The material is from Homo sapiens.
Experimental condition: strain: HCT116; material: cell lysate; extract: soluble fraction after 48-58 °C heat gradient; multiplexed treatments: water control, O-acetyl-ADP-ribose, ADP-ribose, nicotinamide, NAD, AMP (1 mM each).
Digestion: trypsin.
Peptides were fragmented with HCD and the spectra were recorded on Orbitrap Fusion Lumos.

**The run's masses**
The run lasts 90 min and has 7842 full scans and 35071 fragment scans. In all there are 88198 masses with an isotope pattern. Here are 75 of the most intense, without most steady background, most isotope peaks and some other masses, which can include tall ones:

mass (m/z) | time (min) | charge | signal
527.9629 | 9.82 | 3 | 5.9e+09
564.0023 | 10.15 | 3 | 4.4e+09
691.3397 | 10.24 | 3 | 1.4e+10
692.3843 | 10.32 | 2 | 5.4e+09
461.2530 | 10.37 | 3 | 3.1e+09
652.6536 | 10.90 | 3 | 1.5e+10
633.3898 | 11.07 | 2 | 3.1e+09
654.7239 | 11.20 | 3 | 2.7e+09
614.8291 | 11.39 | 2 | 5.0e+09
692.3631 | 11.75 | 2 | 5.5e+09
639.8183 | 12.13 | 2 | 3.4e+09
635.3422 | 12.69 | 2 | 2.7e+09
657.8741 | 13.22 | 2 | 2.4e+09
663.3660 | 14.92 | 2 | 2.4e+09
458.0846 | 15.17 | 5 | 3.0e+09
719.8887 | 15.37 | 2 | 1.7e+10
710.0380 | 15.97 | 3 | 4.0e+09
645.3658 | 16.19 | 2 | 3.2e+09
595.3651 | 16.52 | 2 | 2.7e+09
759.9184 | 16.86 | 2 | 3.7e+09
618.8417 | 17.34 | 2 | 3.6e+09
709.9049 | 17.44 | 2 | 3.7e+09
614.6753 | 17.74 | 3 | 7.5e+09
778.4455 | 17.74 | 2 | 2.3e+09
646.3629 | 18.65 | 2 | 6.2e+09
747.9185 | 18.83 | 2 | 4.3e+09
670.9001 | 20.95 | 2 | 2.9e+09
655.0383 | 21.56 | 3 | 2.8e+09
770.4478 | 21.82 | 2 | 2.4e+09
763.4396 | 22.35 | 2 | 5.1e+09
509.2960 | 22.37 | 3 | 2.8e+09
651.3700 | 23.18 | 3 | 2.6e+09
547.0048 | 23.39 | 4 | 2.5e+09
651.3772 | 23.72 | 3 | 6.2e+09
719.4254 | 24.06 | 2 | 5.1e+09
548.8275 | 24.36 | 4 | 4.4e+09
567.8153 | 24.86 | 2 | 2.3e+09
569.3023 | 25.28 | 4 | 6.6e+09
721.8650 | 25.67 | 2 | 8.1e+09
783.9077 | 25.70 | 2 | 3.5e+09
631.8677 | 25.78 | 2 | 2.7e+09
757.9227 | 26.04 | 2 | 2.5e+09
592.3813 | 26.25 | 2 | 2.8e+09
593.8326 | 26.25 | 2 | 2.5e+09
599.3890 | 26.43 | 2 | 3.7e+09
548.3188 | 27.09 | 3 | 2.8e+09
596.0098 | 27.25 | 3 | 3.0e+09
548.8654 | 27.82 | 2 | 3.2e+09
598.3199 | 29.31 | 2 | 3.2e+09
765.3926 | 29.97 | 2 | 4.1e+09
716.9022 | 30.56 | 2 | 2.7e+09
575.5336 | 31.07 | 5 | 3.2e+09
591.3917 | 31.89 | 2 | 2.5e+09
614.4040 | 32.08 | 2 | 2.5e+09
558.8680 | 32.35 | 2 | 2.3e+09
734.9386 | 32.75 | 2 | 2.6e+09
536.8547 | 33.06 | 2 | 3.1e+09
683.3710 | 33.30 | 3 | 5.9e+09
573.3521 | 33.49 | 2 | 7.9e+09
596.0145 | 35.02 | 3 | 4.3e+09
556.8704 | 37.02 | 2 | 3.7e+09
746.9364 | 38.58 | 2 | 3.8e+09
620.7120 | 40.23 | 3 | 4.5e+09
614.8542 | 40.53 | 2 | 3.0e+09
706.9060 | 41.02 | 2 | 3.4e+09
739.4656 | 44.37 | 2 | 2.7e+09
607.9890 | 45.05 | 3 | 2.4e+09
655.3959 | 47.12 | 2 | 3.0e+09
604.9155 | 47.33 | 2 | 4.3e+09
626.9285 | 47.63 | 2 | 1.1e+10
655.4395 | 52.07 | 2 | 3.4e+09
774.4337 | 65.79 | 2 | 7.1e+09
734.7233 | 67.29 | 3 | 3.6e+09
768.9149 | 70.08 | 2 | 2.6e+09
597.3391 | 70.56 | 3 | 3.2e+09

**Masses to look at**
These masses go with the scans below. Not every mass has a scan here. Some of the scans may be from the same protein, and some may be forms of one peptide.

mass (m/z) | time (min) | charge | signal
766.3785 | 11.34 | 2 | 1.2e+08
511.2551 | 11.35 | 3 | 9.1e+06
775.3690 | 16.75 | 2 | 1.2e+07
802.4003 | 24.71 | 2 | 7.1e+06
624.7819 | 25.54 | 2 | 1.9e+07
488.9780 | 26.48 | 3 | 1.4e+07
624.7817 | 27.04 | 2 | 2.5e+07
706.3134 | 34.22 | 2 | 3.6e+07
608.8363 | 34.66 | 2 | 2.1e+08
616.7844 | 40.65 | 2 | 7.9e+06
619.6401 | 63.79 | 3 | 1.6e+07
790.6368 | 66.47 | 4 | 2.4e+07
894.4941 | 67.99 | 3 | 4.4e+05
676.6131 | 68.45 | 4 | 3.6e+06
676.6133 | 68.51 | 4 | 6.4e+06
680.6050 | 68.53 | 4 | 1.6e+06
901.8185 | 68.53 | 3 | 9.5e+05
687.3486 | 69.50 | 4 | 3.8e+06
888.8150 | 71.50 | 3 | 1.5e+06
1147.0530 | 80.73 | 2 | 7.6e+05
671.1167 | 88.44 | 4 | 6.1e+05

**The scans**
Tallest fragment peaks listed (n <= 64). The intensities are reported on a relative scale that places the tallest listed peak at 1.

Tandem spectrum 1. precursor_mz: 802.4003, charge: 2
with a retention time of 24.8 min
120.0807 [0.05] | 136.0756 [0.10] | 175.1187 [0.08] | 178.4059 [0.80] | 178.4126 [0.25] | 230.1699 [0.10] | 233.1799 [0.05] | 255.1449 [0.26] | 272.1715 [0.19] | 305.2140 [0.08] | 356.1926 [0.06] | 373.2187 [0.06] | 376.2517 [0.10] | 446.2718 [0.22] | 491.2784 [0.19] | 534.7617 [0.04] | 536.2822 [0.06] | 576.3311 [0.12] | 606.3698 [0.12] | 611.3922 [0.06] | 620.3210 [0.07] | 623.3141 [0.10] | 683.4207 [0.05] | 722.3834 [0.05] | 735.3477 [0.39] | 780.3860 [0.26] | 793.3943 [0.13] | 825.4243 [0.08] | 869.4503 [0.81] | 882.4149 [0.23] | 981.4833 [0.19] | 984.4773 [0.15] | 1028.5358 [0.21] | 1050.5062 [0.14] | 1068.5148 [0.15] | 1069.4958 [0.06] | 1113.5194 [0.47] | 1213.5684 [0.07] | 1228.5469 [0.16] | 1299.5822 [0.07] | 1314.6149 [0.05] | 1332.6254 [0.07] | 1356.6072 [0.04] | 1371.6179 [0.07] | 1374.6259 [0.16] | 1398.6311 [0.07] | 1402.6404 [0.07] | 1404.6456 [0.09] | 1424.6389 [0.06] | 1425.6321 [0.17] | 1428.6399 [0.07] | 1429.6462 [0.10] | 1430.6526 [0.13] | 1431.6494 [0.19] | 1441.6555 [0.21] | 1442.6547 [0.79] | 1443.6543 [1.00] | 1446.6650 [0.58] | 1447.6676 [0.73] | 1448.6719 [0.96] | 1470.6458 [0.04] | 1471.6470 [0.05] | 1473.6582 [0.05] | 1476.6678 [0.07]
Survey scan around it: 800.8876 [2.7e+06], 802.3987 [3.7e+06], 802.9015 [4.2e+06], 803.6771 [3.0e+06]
Assignment: (tmtpro)-ADEDFVSYTPR
Estimated probability: 99%
Competing matches: none
Protein: Paladin (PALD1, Q9ULE6)
Labelled peaks: 120.0807 [Imm-F], 136.0756 [Imm-Y], 175.1187 [y1], 255.1449 [y2-NH3], 272.1715 [y2], 305.2140 [tag ion], 356.1926 [y3-NH3], 373.2187 [y3], 376.2517 [b1], 491.2784 [b2], 536.2822 [y4], 620.3210 [b3], 623.3141 [y5], 722.3834 [y6], 735.3477 [b4], 793.3943 [precursor-H2O^2], 869.4503 [y7], 882.4149 [b5], 981.4833 [b6], 984.4773 [y8], 1050.5062 [b7-H2O], 1068.5148 [b7], 1113.5194 [y9], 1213.5684 [b8-H2O], 1228.5469 [y10], 1314.6149 [b9-H2O], 1332.6254 [b9]

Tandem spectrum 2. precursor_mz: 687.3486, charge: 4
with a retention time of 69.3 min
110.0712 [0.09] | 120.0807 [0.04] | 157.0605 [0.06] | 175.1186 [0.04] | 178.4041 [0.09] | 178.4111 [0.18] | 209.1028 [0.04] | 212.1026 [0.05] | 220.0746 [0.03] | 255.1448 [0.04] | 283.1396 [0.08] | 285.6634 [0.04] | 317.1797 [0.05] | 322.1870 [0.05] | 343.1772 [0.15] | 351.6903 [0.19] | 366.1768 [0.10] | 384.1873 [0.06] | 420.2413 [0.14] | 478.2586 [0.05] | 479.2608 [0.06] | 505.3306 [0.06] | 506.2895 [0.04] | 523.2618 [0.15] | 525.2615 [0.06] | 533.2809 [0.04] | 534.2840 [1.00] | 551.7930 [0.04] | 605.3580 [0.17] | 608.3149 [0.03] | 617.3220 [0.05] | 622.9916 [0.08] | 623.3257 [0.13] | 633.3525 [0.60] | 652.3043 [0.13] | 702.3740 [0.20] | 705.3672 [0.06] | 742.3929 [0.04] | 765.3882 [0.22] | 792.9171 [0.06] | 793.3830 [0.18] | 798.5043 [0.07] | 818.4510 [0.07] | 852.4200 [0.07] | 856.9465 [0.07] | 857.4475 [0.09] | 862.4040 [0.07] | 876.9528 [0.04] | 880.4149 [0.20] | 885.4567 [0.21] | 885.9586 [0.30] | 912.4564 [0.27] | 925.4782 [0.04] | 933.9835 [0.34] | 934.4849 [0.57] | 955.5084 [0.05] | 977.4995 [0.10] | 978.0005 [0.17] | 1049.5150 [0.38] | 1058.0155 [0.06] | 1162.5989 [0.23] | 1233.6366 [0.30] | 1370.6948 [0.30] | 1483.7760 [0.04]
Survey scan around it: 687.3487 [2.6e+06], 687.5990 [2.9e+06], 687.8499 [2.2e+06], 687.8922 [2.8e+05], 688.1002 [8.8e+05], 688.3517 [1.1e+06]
Assignment: (tmtpro)-DNVC(cam)SPGGATIHALHFLESGGFR
Estimated probability: 99%
Competing matches: none
Protein: Pyrroline-5-carboxylate reductase 2 (PYCR2, Q96C36)
Labelled peaks: 110.0712 [Imm-H], 120.0807 [Imm-F], 175.1186 [y1], 209.1028 [int. HA], 212.1026 [int. PGG], 283.1396 [int. PGGA], 322.1870 [y2], 384.1873 [int. PGGAT], 420.2413 [b1], 506.2895 [a2], 523.2618 [y5], 525.2615 [y9^2], 534.2840 [b2], 605.3580 [a3], 608.3149 [y11-H2O^2], 617.3220 [y11^2], 622.9916 [y18^3], 623.3257 [y18^3 isotope], 633.3525 [b3], 652.3043 [y6], 742.3929 [y13^2], 765.3882 [y7], 792.9171 [y14^2], 793.3830 [b4], 852.4200 [a5], 856.9465 [y16^2], 857.4475 [y16^2 isotope], 862.4040 [b5-H2O], 880.4149 [b5], 885.4567 [y17^2], 885.9586 [y17^2 isotope], 912.4564 [y8], 925.4782 [y18-NH3^2], 933.9835 [y18^2], 934.4849 [y18^2 isotope], 977.4995 [y19^2], 978.0005 [y19^2 isotope], 1049.5150 [y9], 1162.5989 [y10], 1233.6366 [y11], 1370.6948 [y12], 1483.7760 [y13]

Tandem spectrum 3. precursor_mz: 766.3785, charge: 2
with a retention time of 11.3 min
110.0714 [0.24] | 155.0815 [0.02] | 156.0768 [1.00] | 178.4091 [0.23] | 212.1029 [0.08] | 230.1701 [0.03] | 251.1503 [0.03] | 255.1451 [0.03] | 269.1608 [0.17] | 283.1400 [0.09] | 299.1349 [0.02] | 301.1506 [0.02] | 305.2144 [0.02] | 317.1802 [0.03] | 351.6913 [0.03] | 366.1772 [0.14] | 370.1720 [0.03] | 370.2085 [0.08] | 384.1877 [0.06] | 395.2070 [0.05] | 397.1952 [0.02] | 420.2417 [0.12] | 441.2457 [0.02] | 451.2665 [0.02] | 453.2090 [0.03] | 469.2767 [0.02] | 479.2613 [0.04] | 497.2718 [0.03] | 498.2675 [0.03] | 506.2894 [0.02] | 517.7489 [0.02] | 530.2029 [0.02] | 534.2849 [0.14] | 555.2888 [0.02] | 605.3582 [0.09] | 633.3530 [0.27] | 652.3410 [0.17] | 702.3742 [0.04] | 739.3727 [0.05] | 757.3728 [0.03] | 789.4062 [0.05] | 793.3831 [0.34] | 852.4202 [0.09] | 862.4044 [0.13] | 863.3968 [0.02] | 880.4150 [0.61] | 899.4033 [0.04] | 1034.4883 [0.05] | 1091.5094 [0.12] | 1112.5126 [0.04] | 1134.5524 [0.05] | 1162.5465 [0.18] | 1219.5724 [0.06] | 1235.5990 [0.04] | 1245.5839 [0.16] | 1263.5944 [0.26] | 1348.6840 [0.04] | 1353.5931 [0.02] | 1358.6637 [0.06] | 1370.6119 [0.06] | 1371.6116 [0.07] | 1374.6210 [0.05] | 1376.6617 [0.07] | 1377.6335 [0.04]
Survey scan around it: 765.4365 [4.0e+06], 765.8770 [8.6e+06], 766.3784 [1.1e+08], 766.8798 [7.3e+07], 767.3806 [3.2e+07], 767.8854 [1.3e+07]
Compared with scan 2, this peptide measures about 1214.62 Da lighter. Shared peaks include that scan's b1, b2, b3, b4 and b5. Shifted by that mass: scan 2's y12 to 156.0768 (y1 here), y13 to 269.1608 (y2 here).
Assignment: (tmtpro)-DNVC(cam)SPGGATIH
Estimated probability: 99%
Competing matches: none
Protein: Pyrroline-5-carboxylate reductase 2 (PYCR2, Q96C36)
Labelled peaks: 110.0714 [Imm-H], 155.0815 [int. PG], 156.0768 [y1], 212.1029 [int. PGG], 251.1503 [y2-H2O], 269.1608 [y2], 283.1400 [int. PGGA], 299.1349 [int. SPGG], 305.2144 [tag ion], 370.2085 [y3], 384.1877 [int. PGGAT], 420.2417 [b1], 441.2457 [y4], 497.2718 [int. PGGATI], 498.2675 [y5], 506.2894 [a2], 534.2849 [b2], 555.2888 [y6], 605.3582 [a3], 633.3530 [b3], 652.3410 [y7], 739.3727 [y8], 757.3728 [precursor-H2O^2], 793.3831 [b4], 852.4202 [a5], 862.4044 [b5-H2O], 863.3968 [b5-NH3], 880.4150 [b5], 899.4033 [y9], 1034.4883 [b7], 1091.5094 [b8], 1112.5126 [y11], 1134.5524 [a9], 1162.5465 [b9], 1235.5990 [a10], 1245.5839 [b10-H2O], 1263.5944 [b10], 1358.6637 [b11-H2O]

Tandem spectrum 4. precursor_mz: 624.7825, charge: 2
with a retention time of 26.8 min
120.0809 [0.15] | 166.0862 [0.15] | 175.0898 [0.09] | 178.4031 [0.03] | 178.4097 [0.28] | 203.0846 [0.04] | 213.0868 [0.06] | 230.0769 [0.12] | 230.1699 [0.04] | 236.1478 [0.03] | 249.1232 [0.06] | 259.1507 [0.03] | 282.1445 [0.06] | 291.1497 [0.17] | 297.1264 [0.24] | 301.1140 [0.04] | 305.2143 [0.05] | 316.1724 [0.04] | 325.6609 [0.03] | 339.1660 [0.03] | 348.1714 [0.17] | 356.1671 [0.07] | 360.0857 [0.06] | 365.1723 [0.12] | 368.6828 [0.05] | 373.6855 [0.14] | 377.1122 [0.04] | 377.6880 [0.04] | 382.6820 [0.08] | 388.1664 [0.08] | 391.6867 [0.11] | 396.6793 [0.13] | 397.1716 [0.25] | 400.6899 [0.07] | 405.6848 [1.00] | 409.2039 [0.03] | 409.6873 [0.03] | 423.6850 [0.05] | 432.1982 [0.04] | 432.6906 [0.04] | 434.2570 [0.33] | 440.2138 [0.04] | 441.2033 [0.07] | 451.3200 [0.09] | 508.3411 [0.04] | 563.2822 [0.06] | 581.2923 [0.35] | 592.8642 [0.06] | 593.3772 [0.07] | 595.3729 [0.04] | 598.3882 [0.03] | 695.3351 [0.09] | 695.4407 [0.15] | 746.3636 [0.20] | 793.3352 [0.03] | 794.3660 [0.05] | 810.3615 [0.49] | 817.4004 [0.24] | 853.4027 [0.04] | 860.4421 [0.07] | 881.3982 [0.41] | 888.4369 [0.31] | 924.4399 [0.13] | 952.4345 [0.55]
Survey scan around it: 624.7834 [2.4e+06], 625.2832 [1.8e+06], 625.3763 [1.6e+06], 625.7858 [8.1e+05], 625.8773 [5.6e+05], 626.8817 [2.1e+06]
Assignment: (tmtpro)-EM(ox)NDAAMF
Estimated probability: 99%
Competing matches: none
Protein: Adenylyl cyclase-associated protein 1 (CAP1, Q01518)
Labelled peaks: 120.0809 [Imm-F], 166.0862 [y1], 297.1264 [y2], 301.1140 [int. NDA], 305.2143 [tag ion], 377.1122 [int. M(ox)ND], 434.2570 [b1], 563.2822 [b2-H2O], 581.2923 [b2], 695.3351 [b3], 746.3636 [b4-CH4SO], 793.3352 [b4-NH3], 810.3615 [b4], 817.4004 [b5-CH4SO], 853.4027 [a5], 881.3982 [b5], 888.4369 [b6-CH4SO], 924.4399 [a6], 952.4345 [b6]

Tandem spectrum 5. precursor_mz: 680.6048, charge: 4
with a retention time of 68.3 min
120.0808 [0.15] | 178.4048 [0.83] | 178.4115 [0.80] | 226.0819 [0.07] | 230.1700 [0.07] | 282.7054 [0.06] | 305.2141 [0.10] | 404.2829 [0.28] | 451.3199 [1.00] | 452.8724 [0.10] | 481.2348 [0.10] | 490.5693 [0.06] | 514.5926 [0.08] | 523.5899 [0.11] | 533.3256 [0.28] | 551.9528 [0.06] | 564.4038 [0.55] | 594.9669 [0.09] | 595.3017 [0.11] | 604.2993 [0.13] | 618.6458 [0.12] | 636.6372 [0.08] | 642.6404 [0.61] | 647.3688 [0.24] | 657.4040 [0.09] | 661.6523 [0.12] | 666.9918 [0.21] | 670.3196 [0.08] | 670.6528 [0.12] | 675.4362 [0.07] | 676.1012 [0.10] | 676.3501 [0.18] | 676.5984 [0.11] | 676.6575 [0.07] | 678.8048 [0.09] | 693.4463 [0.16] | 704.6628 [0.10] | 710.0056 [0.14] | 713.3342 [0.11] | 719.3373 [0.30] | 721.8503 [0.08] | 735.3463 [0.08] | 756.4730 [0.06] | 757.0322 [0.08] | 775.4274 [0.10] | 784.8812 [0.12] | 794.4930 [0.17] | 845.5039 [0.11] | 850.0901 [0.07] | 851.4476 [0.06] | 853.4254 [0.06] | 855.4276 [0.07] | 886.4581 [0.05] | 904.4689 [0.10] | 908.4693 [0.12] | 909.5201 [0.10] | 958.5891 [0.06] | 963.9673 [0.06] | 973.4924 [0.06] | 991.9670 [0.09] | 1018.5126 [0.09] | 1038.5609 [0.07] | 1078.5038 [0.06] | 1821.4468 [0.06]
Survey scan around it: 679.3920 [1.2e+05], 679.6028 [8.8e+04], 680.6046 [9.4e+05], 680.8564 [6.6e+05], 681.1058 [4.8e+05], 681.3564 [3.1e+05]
Assignment: WRVENQENVSNLVIEDTELK(tmtpro)
Estimated probability: 90%
Competing matches: none
Protein: Adenylyl cyclase-associated protein 1 (CAP1, Q01518)
Labelled peaks: 282.7054 [y2^2], 305.2141 [tag ion], 451.3199 [y1], 564.4038 [y2], 675.4362 [y3-H2O], 676.1012 [precursor-H2O^4], 676.3501 [precursor-NH3^4], 676.5984 [precursor-NH3^4 isotope], 693.4463 [y3], 794.4930 [y4], 909.5201 [y5], 1038.5609 [y6]

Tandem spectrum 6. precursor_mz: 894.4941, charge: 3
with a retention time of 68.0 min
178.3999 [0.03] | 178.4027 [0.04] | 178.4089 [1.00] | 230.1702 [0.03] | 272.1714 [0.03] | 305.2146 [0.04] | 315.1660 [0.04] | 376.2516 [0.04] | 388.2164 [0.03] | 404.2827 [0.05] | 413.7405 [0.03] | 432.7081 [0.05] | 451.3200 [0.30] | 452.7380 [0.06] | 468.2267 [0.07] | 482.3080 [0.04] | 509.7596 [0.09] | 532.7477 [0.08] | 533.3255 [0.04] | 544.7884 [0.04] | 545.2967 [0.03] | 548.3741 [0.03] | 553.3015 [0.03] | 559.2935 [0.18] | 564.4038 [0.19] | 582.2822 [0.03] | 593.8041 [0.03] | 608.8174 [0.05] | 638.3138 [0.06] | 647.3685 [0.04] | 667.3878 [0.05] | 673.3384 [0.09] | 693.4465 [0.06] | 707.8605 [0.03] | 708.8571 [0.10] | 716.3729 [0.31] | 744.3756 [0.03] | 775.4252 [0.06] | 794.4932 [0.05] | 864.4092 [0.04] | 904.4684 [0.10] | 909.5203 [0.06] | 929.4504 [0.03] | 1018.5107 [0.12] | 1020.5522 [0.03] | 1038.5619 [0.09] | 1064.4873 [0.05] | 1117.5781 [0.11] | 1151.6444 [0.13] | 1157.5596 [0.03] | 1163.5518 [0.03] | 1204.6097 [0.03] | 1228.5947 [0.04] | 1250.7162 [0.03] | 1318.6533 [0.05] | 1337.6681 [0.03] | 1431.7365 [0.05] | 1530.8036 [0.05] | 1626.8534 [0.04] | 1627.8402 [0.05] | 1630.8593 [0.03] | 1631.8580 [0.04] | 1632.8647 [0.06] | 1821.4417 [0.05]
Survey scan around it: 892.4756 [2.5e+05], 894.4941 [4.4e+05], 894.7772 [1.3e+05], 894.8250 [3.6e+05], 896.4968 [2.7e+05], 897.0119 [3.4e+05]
Relative to scan 5, the neutral mass is about 37.93 Da lighter. Recurring here: scan 5's y1, y2, y3, y4, y5 and y6.
Assignment: (tmtpro)-VENQENVSNLVIEDTELK(tmtpro)
Estimated probability: 90%
Competing matches: none
Protein: Adenylyl cyclase-associated protein 1 (CAP1, Q01518)
Labelled peaks: 305.2146 [tag ion], 315.1660 [int. SNL], 404.2827 [b1], 451.3200 [y1], 533.3255 [b2], 564.4038 [y2], 647.3685 [b3], 693.4465 [y3], 775.4252 [b4], 794.4932 [y4], 904.4684 [b5], 909.5203 [y5], 1018.5107 [b6], 1020.5522 [y6-H2O], 1038.5619 [y6], 1117.5781 [b7], 1151.6444 [y7], 1204.6097 [b8], 1250.7162 [y8], 1318.6533 [b9], 1431.7365 [b10], 1530.8036 [b11], 1626.8534 [b12-NH3]

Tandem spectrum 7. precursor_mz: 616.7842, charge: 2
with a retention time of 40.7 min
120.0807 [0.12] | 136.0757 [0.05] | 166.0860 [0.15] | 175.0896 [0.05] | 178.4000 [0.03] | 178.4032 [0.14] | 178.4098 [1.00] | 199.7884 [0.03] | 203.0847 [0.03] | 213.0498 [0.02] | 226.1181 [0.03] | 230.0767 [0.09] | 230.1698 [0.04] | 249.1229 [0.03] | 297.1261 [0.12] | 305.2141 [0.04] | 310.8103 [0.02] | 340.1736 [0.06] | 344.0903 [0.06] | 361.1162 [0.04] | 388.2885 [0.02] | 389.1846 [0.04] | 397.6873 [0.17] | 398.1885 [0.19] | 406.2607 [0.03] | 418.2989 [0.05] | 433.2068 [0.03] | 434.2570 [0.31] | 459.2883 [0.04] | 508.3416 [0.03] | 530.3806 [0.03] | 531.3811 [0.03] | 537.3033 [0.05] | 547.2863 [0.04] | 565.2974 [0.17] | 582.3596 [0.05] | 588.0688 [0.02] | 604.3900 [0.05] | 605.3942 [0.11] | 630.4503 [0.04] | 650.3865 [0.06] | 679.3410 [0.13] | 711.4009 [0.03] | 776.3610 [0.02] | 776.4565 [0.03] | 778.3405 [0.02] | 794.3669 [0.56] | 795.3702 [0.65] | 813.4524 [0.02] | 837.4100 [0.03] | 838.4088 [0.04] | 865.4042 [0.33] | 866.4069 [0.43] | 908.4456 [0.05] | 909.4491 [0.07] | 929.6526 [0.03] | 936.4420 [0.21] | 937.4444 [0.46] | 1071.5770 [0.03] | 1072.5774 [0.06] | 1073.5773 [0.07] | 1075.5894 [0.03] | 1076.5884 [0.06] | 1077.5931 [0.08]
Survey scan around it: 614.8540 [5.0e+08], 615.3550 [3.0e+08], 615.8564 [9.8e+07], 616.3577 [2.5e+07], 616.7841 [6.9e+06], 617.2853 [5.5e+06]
Against scan 4, the neutral mass is about 16.00 Da lighter. The peaks in common include scan 4's b1, y1 and y2. Moved by the same mass: that scan's b2 to 565.2974, b3 to 679.3410, b4 to 794.3669, b5 to 865.4042, b6 to 936.4420.
Assignment: (tmtpro)-EMNDAAMF
Estimated probability: 99%
Competing matches: none
Protein: Adenylyl cyclase-associated protein 1 (CAP1, Q01518)
Labelled peaks: 120.0807 [Imm-F], 166.0860 [y1], 297.1261 [y2], 305.2141 [tag ion], 361.1162 [int. MND], 406.2607 [a1], 434.2570 [b1], 537.3033 [a2], 547.2863 [b2-H2O], 565.2974 [b2], 679.3410 [b3], 776.3610 [b4-H2O], 794.3669 [b4], 837.4100 [a5], 865.4042 [b5], 908.4456 [a6], 936.4420 [b6]

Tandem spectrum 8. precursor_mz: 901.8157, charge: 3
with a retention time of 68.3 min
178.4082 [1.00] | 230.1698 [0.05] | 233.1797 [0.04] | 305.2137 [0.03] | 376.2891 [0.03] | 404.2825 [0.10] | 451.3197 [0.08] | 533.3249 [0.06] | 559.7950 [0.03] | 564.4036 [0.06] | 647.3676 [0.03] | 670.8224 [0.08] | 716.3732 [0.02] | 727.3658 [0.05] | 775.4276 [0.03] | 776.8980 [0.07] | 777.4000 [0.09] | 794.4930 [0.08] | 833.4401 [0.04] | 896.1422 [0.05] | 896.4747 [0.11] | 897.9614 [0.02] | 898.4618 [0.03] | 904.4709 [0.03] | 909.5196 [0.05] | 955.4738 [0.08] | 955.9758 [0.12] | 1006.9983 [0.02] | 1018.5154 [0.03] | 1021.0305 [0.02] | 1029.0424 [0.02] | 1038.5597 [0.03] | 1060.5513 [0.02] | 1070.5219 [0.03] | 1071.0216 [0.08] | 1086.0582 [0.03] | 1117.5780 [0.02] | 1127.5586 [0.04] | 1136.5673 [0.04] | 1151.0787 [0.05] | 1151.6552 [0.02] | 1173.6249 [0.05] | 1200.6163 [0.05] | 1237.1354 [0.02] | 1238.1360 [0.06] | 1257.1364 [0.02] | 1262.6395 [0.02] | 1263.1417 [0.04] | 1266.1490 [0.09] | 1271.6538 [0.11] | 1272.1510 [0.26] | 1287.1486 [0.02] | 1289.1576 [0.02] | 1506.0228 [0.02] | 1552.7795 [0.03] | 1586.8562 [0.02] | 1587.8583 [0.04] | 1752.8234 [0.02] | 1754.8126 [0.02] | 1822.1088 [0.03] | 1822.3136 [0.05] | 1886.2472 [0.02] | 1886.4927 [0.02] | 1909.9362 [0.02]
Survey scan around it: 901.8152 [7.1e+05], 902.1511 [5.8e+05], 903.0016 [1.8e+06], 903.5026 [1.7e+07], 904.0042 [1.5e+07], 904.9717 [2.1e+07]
Against scan 6, the neutral mass is about 21.96 Da heavier. Recurring here: that scan's b4, b5, b6, b7, y1, y2, y4 and y5. Shifted by that mass: that scan's y7 to 1173.6249.
Assignment: (tmtpro)-VENQENVSNLVIEDTELK(tmtpro) + a sodium ion in place of a proton (+21.982 Da) (site open)
Estimated probability: 90%
Competing matches: none
Protein: Adenylyl cyclase-associated protein 1 (CAP1, Q01518)
Labelled peaks: 305.2137 [tag ion], 376.2891 [a1], 404.2825 [b1], 451.3197 [y1], 533.3249 [b2], 564.4036 [y2], 647.3676 [b3], 775.4276 [b4], 794.4930 [y4], 896.1422 [precursor-NH3^3], 896.4747 [precursor-NH3^3 isotope], 904.4709 [b5], 909.5196 [y5], 1018.5154 [b6], 1029.0424 [y15^2], 1060.5513 [y6], 1086.0582 [y16^2], 1117.5780 [b7], 1173.6249 [y7], 1586.8562 [y11], 1587.8583 [y11 isotope], 1909.9362 [b14]

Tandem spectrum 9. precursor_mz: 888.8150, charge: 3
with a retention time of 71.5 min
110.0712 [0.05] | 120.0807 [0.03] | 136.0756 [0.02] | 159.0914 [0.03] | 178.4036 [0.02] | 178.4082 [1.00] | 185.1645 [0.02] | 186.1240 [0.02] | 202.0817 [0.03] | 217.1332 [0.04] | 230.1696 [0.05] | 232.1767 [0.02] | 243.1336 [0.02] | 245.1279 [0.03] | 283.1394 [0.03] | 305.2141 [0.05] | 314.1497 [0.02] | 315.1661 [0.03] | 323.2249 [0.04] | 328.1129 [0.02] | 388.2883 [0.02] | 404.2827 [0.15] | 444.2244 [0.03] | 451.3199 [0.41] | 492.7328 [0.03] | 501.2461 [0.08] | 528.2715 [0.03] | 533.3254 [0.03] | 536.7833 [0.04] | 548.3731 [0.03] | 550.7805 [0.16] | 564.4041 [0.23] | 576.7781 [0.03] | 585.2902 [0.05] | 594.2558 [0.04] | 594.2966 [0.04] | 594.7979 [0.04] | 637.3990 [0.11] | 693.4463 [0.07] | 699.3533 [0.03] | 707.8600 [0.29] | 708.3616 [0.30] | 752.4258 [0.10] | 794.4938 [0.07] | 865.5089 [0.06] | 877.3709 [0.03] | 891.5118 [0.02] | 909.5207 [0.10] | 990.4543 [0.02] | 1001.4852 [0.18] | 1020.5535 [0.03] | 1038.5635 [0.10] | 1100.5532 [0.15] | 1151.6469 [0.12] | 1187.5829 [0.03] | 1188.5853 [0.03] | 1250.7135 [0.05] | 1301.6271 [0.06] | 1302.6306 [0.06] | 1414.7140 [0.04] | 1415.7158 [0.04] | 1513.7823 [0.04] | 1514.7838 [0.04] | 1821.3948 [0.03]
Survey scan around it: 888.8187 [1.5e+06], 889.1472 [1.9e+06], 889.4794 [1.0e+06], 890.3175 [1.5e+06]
Assignment: (tmtpro)-VEN(-nh3)QENVSNLVIEDTELK(tmtpro)
Estimated probability: 50%
Competing matches: (tmtpro)-VENQ(-nh3)ENVSNLVIEDTELK(tmtpro) (20%); (tmtpro)-VENQEN(-nh3)VSNLVIEDTELK(tmtpro) (5%)
Protein: Adenylyl cyclase-associated protein 1 (CAP1, Q01518), if the peptide is right
Labelled peaks (top candidate): 305.2141 [tag ion], 315.1661 [int. SNL], 404.2827 [b1], 451.3199 [y1], 533.3254 [b2], 564.4041 [y2], 693.4463 [y3], 794.4938 [y4], 891.5118 [y5-H2O], 909.5207 [y5], 1001.4852 [b6], 1020.5535 [y6-H2O], 1038.5635 [y6], 1100.5532 [b7], 1151.6469 [y7], 1187.5829 [b8], 1188.5853 [b8 isotope], 1250.7135 [y8], 1301.6271 [b9], 1302.6306 [b9 isotope], 1414.7140 [b10], 1415.7158 [b10 isotope], 1513.7823 [b11], 1514.7838 [b11 isotope]

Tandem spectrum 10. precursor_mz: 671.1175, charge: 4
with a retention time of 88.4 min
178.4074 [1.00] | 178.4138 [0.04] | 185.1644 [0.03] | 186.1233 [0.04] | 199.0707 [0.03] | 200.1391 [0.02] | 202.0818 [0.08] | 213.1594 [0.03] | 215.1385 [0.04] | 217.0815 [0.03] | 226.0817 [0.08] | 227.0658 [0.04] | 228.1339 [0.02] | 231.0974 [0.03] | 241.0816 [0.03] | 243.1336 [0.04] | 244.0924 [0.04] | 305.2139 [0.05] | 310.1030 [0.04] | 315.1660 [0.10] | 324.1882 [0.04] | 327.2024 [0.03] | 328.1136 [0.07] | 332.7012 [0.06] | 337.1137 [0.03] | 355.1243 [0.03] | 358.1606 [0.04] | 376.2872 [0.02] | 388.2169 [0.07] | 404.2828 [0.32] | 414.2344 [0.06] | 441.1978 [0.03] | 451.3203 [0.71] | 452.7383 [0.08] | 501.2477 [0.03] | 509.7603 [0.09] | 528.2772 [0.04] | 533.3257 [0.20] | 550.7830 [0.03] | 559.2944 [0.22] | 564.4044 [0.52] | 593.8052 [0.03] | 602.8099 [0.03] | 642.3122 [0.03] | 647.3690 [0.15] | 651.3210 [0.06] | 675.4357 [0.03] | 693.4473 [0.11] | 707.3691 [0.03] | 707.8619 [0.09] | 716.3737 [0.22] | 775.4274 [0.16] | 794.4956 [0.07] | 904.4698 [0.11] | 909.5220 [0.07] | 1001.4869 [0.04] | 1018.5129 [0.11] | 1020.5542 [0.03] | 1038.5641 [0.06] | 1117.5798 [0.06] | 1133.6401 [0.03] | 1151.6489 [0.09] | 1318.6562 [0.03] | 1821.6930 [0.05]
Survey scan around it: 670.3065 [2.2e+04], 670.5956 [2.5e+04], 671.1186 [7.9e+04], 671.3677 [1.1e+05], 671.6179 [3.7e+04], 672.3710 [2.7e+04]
Same neutral mass as scan 6, in a different charge state, but 20 min later. Shared peaks include scan 6's b9, y1, y2, y3, y4, y5, y6 and y7.
Assignment: (tmtpro)-VENQENVSNLVIEDTELK(tmtpro)
Estimated probability: 99%
Competing matches: none
Protein: Adenylyl cyclase-associated protein 1 (CAP1, Q01518)
Labelled peaks: 185.1644 [int. LV-CO], 199.0707 [int. DT-H2O], 200.1391 [int. NL-CO], 202.0818 [int. SN], 213.1594 [int. LV], 215.1385 [int. IE-CO], 217.0815 [int. DT], 226.0817 [int. EN-H2O], 228.1339 [int. NL], 231.0974 [int. TE], 243.1336 [int. IE], 244.0924 [int. EN], 305.2139 [tag ion], 315.1660 [int. SNL], 327.2024 [int. NLV], 358.1606 [int. IED], 376.2872 [a1], 404.2828 [b1], 414.2344 [int. VSNL], 451.3203 [y1], 533.3257 [b2], 564.4044 [y2], 647.3690 [b3], 675.4357 [y3-H2O], 693.4473 [y3], 775.4274 [b4], 794.4956 [y4], 904.4698 [b5], 909.5220 [y5], 1001.4869 [b6-NH3], 1018.5129 [b6], 1020.5542 [y6-H2O], 1038.5641 [y6], 1117.5798 [b7], 1133.6401 [y7-H2O], 1151.6489 [y7], 1318.6562 [b9]

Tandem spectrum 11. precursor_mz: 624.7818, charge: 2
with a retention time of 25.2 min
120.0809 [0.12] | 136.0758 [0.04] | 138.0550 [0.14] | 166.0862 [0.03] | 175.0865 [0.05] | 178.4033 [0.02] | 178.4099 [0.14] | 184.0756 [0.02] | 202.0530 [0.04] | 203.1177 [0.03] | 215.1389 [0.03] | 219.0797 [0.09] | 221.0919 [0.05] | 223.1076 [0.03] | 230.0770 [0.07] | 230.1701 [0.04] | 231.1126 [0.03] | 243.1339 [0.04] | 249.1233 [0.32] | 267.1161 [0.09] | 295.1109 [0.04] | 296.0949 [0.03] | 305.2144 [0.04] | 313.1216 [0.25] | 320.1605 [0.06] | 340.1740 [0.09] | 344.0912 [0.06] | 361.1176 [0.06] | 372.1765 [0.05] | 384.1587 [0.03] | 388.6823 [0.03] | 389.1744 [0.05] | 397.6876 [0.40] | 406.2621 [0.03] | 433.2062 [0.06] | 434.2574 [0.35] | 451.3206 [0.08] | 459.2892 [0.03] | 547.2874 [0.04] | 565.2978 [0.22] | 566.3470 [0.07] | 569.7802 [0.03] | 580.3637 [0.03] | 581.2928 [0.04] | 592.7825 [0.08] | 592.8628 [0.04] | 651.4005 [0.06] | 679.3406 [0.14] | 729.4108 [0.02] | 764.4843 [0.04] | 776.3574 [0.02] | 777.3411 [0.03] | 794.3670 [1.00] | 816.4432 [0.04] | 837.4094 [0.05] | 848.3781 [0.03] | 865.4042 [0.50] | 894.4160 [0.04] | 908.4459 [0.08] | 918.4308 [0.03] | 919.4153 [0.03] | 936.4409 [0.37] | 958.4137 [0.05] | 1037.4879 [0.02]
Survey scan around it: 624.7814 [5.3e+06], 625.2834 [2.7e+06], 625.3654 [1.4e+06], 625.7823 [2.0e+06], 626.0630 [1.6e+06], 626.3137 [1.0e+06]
Relative to scan 7, this peptide measures about 16.00 Da heavier. Recurring here: scan 7's b1, b2, b3, b4, b5, b6 and y1. Moved by the same mass: scan 7's y2 to 313.1216.
Assignment: (tmtpro)-EMNDAAM(ox)F
Estimated probability: 99%
Competing matches: none
Protein: Adenylyl cyclase-associated protein 1 (CAP1, Q01518)
Labelled peaks: 120.0809 [Imm-F], 166.0862 [y1], 219.0797 [int. AM(ox)], 230.0770 [int. ND], 249.1233 [y2-CH4SO], 295.1109 [y2-H2O], 305.2144 [tag ion], 313.1216 [y2], 320.1605 [y3-CH4SO], 361.1176 [int. MND], 384.1587 [y3], 406.2621 [a1], 434.2574 [b1], 547.2874 [b2-H2O], 565.2978 [b2], 592.7825 [precursor-CH4SO^2], 679.3406 [b3], 776.3574 [b4-H2O], 777.3411 [b4-NH3], 794.3670 [b4], 837.4094 [a5], 848.3781 [b5-NH3], 865.4042 [b5], 908.4459 [a6], 918.4308 [b6-H2O], 919.4153 [b6-NH3], 936.4409 [b6]

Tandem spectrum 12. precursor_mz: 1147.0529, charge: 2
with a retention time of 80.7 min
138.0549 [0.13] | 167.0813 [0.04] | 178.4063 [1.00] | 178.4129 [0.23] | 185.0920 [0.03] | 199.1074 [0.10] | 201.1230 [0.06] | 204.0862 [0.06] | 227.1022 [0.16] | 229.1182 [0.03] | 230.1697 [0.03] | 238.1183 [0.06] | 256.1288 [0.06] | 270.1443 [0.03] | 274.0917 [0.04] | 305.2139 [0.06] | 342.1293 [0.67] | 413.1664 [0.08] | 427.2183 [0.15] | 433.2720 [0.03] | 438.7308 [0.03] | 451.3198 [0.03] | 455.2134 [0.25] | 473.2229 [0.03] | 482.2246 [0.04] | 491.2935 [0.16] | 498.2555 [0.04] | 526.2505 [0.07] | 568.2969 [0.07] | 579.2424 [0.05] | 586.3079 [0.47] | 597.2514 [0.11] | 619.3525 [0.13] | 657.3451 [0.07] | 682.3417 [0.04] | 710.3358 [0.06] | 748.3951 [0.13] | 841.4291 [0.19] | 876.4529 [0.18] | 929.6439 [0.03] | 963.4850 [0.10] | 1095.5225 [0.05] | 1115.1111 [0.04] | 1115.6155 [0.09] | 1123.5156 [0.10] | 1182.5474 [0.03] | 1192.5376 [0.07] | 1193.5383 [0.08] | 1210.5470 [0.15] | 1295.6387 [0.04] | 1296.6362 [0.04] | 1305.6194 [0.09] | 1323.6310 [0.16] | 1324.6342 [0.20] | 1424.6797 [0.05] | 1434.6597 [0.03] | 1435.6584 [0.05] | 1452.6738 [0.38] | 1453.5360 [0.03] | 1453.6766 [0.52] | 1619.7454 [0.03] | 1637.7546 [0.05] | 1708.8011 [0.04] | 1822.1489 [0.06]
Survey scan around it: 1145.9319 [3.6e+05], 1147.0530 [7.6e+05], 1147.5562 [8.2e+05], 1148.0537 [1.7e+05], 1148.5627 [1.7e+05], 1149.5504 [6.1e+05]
Assignment: (tmtpro)-WQEQSC(cam)SLEPSAPEDLL
Estimated probability: 99%
Competing matches: none
Protein: Paladin (PALD1, Q9ULE6)
Labelled peaks: 238.1183 [int. PSA-H2O], 256.1288 [int. PSA], 305.2139 [tag ion], 342.1293 [int. PED], 413.1664 [int. APED], 427.2183 [int. SLEP], 455.2134 [int. PEDL], 482.2246 [int. PSAPE], 491.2935 [b1], 568.2969 [y5-H2O], 586.3079 [y5], 597.2514 [int. PSAPED], 619.3525 [b2], 657.3451 [y6], 748.3951 [b3], 841.4291 [y8], 876.4529 [b4], 963.4850 [b5], 1095.5225 [a6], 1123.5156 [b6], 1182.5474 [a7], 1192.5376 [b7-H2O], 1193.5383 [b7-H2O isotope], 1210.5470 [b7], 1295.6387 [a8], 1296.6362 [a8 isotope], 1305.6194 [b8-H2O], 1323.6310 [b8], 1324.6342 [b8 isotope], 1424.6797 [a9], 1434.6597 [b9-H2O], 1435.6584 [b9-NH3], 1452.6738 [b9], 1453.6766 [b9 isotope], 1619.7454 [b11-NH3]

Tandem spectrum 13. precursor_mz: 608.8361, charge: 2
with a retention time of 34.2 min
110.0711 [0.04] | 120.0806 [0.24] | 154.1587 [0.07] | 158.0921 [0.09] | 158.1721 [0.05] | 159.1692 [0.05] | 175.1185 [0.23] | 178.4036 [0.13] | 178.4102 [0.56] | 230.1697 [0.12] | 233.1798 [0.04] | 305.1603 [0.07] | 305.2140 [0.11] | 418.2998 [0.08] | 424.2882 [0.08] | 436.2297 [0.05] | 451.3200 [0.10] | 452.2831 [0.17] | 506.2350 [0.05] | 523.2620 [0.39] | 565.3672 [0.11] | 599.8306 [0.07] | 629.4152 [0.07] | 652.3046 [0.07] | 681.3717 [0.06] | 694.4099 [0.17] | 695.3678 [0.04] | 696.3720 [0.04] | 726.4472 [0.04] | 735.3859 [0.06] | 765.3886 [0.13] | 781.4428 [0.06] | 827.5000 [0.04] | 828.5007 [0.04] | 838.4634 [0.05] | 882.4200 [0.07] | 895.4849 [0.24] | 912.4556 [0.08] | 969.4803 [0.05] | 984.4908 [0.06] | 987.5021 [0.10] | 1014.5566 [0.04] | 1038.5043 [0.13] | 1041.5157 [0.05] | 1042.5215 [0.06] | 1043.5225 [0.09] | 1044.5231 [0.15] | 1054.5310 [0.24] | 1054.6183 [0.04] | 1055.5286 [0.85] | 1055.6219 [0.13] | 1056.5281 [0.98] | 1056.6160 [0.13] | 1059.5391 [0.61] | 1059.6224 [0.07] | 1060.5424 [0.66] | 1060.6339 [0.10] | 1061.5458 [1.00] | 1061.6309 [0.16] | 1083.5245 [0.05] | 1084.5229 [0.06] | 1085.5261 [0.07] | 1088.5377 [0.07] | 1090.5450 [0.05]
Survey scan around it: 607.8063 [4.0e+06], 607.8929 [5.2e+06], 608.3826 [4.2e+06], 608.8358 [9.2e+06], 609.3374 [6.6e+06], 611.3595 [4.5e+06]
Compared with scan 2, this peptide measures about 1529.71 Da lighter. Recurring here: that scan's y1, y5, y6 and y7.
Assignment: (tmtpro)-FLESGGFR
Estimated probability: 99%
Competing matches: none
Protein: Pyrroline-5-carboxylate reductase 2 (PYCR2, Q96C36)
Labelled peaks: 120.0806 [Imm-F], 158.0921 [y1-NH3], 175.1185 [y1], 305.1603 [y2-NH3], 305.2140 [tag ion], 424.2882 [a1], 436.2297 [y4], 452.2831 [b1], 506.2350 [y5-NH3], 523.2620 [y5], 565.3672 [b2], 599.8306 [precursor-H2O^2], 652.3046 [y6], 694.4099 [b3], 765.3886 [y7], 781.4428 [b4], 838.4634 [b5], 895.4849 [b6]

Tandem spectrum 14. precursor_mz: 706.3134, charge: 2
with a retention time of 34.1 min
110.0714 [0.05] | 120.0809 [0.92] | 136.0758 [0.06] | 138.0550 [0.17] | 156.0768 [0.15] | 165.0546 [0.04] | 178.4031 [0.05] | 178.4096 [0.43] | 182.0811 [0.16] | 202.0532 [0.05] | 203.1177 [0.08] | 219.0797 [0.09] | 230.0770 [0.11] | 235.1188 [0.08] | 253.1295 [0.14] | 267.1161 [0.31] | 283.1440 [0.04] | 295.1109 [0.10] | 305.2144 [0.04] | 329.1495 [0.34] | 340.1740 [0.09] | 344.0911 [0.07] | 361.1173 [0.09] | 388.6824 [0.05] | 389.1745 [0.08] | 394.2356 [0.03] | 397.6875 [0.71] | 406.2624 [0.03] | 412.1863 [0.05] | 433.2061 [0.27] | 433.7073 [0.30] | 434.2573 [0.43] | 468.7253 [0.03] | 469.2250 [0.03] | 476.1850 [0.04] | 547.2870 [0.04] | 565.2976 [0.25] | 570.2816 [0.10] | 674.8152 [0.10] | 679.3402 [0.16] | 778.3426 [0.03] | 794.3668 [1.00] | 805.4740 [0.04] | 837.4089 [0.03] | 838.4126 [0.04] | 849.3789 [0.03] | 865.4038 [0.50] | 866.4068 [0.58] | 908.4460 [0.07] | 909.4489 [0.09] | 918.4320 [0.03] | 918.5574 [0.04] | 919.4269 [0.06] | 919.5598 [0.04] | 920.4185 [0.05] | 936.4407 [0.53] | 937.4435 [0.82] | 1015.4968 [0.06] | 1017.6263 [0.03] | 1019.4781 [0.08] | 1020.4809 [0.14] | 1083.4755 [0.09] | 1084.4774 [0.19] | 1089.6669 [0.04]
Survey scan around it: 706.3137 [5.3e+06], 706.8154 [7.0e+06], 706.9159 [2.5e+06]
Relative to scan 11, the neutral mass is about 163.06 Da heavier. Shared peaks include that scan's b1, b2, b3, b4, b5 and b6. Shifted by that mass: scan 11's y1 to 329.1495 (y2 here), y2 to 476.1850 (y3 here).
Assignment: (tmtpro)-EMNDAAM(ox)FY
Estimated probability: 99%
Competing matches: none
Protein: Adenylyl cyclase-associated protein 1 (CAP1, Q01518)
Labelled peaks: 120.0809 [Imm-F], 136.0758 [Imm-Y], 182.0811 [y1], 219.0797 [int. AM(ox)], 230.0770 [int. ND], 267.1161 [int. M(ox)F-CO], 295.1109 [int. M(ox)F], 305.2144 [tag ion], 329.1495 [y2], 361.1173 [int. MND], 406.2624 [a1], 412.1863 [y3-CH4SO], 434.2573 [b1], 476.1850 [y3], 547.2870 [b2-H2O], 565.2976 [b2], 679.3402 [b3], 794.3668 [b4], 837.4089 [a5], 865.4038 [b5], 908.4460 [a6], 918.4320 [b6-H2O], 936.4407 [b6], 1019.4781 [b7-CH4SO], 1083.4755 [b7]

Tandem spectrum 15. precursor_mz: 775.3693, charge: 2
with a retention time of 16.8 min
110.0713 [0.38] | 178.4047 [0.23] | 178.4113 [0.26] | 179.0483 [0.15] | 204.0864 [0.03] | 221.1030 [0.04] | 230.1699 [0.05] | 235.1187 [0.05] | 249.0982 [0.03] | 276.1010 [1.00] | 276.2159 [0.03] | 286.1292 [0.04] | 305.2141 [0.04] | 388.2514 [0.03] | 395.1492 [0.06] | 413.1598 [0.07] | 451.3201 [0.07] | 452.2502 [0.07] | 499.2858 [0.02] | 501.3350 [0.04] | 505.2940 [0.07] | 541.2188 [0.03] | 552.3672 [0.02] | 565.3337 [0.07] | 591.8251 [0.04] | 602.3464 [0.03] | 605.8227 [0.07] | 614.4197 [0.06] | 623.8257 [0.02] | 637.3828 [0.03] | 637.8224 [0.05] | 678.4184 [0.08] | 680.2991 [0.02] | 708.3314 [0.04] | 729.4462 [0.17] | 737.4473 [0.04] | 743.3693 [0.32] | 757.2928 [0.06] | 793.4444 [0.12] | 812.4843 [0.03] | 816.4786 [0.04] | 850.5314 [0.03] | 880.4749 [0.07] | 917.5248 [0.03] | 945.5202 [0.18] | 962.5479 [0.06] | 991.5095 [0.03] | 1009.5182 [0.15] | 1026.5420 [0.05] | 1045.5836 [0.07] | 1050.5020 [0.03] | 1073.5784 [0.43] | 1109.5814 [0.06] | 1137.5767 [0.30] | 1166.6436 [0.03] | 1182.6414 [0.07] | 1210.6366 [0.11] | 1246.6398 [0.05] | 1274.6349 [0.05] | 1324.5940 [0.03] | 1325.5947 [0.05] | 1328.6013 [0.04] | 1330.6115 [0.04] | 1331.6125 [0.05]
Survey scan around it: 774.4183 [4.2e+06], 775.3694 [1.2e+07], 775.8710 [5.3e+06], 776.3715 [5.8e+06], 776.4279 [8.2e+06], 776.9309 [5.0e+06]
Assignment: (tmtpro)-M(ox)LLDSEQHPC(cam)
Estimated probability: 99%
Competing matches: none
Protein: Pyrroline-5-carboxylate reductase 2 (PYCR2, Q96C36)
Labelled peaks: 110.0713 [Imm-H], 179.0483 [y1], 235.1187 [int. HP], 276.1010 [y2], 305.2141 [tag ion], 395.1492 [y3-H2O], 413.1598 [y3], 452.2502 [b1], 501.3350 [b2-CH4SO], 541.2188 [y4], 565.3337 [b2], 614.4197 [b3-CH4SO], 637.8224 [b8^2], 678.4184 [b3], 729.4462 [b4-CH4SO], 743.3693 [precursor-CH4SO^2], 757.2928 [y6], 793.4444 [b4], 816.4786 [b5-CH4SO], 880.4749 [b5], 945.5202 [b6-CH4SO], 991.5095 [b6-H2O], 1009.5182 [b6], 1073.5784 [b7-CH4SO], 1109.5814 [a7], 1137.5767 [b7], 1210.6366 [b8-CH4SO], 1246.6398 [a8], 1274.6349 [b8]

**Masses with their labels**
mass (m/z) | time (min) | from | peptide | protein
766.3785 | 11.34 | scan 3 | (tmtpro)-DNVC(cam)SPGGATIH | PYCR2
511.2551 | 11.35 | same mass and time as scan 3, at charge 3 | (tmtpro)-DNVC(cam)SPGGATIH | PYCR2
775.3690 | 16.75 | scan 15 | (tmtpro)-M(ox)LLDSEQHPC(cam) | PYCR2
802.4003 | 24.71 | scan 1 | (tmtpro)-ADEDFVSYTPR | PALD1
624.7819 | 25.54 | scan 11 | (tmtpro)-EMNDAAM(ox)F | CAP1
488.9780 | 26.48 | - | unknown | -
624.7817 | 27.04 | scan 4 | (tmtpro)-EM(ox)NDAAMF | CAP1
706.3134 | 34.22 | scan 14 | (tmtpro)-EMNDAAM(ox)FY | CAP1
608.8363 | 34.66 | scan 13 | (tmtpro)-FLESGGFR | PYCR2
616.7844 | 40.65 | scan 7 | (tmtpro)-EMNDAAMF | CAP1
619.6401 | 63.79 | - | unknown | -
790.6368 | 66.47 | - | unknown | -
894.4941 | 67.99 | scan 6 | (tmtpro)-VENQENVSNLVIEDTELK(tmtpro) | CAP1
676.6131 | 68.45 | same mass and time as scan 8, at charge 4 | (tmtpro)-VENQENVSNLVIEDTELK(tmtpro) and a sodium ion in place of a proton (+21.982 Da), position not fixed by the fragments | CAP1
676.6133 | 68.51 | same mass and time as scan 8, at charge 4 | (tmtpro)-VENQENVSNLVIEDTELK(tmtpro) plus a sodium ion in place of a proton (+21.982 Da), site not determined | CAP1
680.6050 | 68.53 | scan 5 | WRVENQENVSNLVIEDTELK(tmtpro) | CAP1
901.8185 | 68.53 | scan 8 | (tmtpro)-VENQENVSNLVIEDTELK(tmtpro) plus a sodium ion in place of a proton (+21.982 Da), site not determined | CAP1
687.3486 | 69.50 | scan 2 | (tmtpro)-DNVC(cam)SPGGATIHALHFLESGGFR | PYCR2
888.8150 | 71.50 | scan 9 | (tmtpro)-VEN(-nh3)QENVSNLVIEDTELK(tmtpro) (only a guess) | CAP1, if the peptide is right
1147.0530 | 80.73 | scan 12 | (tmtpro)-WQEQSC(cam)SLEPSAPEDLL | PALD1
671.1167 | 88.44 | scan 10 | (tmtpro)-VENQENVSNLVIEDTELK(tmtpro) | CAP1

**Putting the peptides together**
- Scans 1 and 12: 2 peptides of Paladin (PALD1, Q9ULE6). These scans cover residues 173-183 and 840-856 of its 856 residues.
- Scans 2, 3, 13 and 15: 4 peptides of Pyrroline-5-carboxylate reductase 2 (PYCR2, Q96C36). These scans cover residues 216-225 and 229-251 of its 320 residues.
- Scans 4, 5, 6, 7, 8, 10, 11 and 14: 4 peptides of Adenylyl cyclase-associated protein 1 (CAP1, Q01518). These scans cover residues 156-164 and 329-348 of its 475 residues. Scan 9 may belong here too.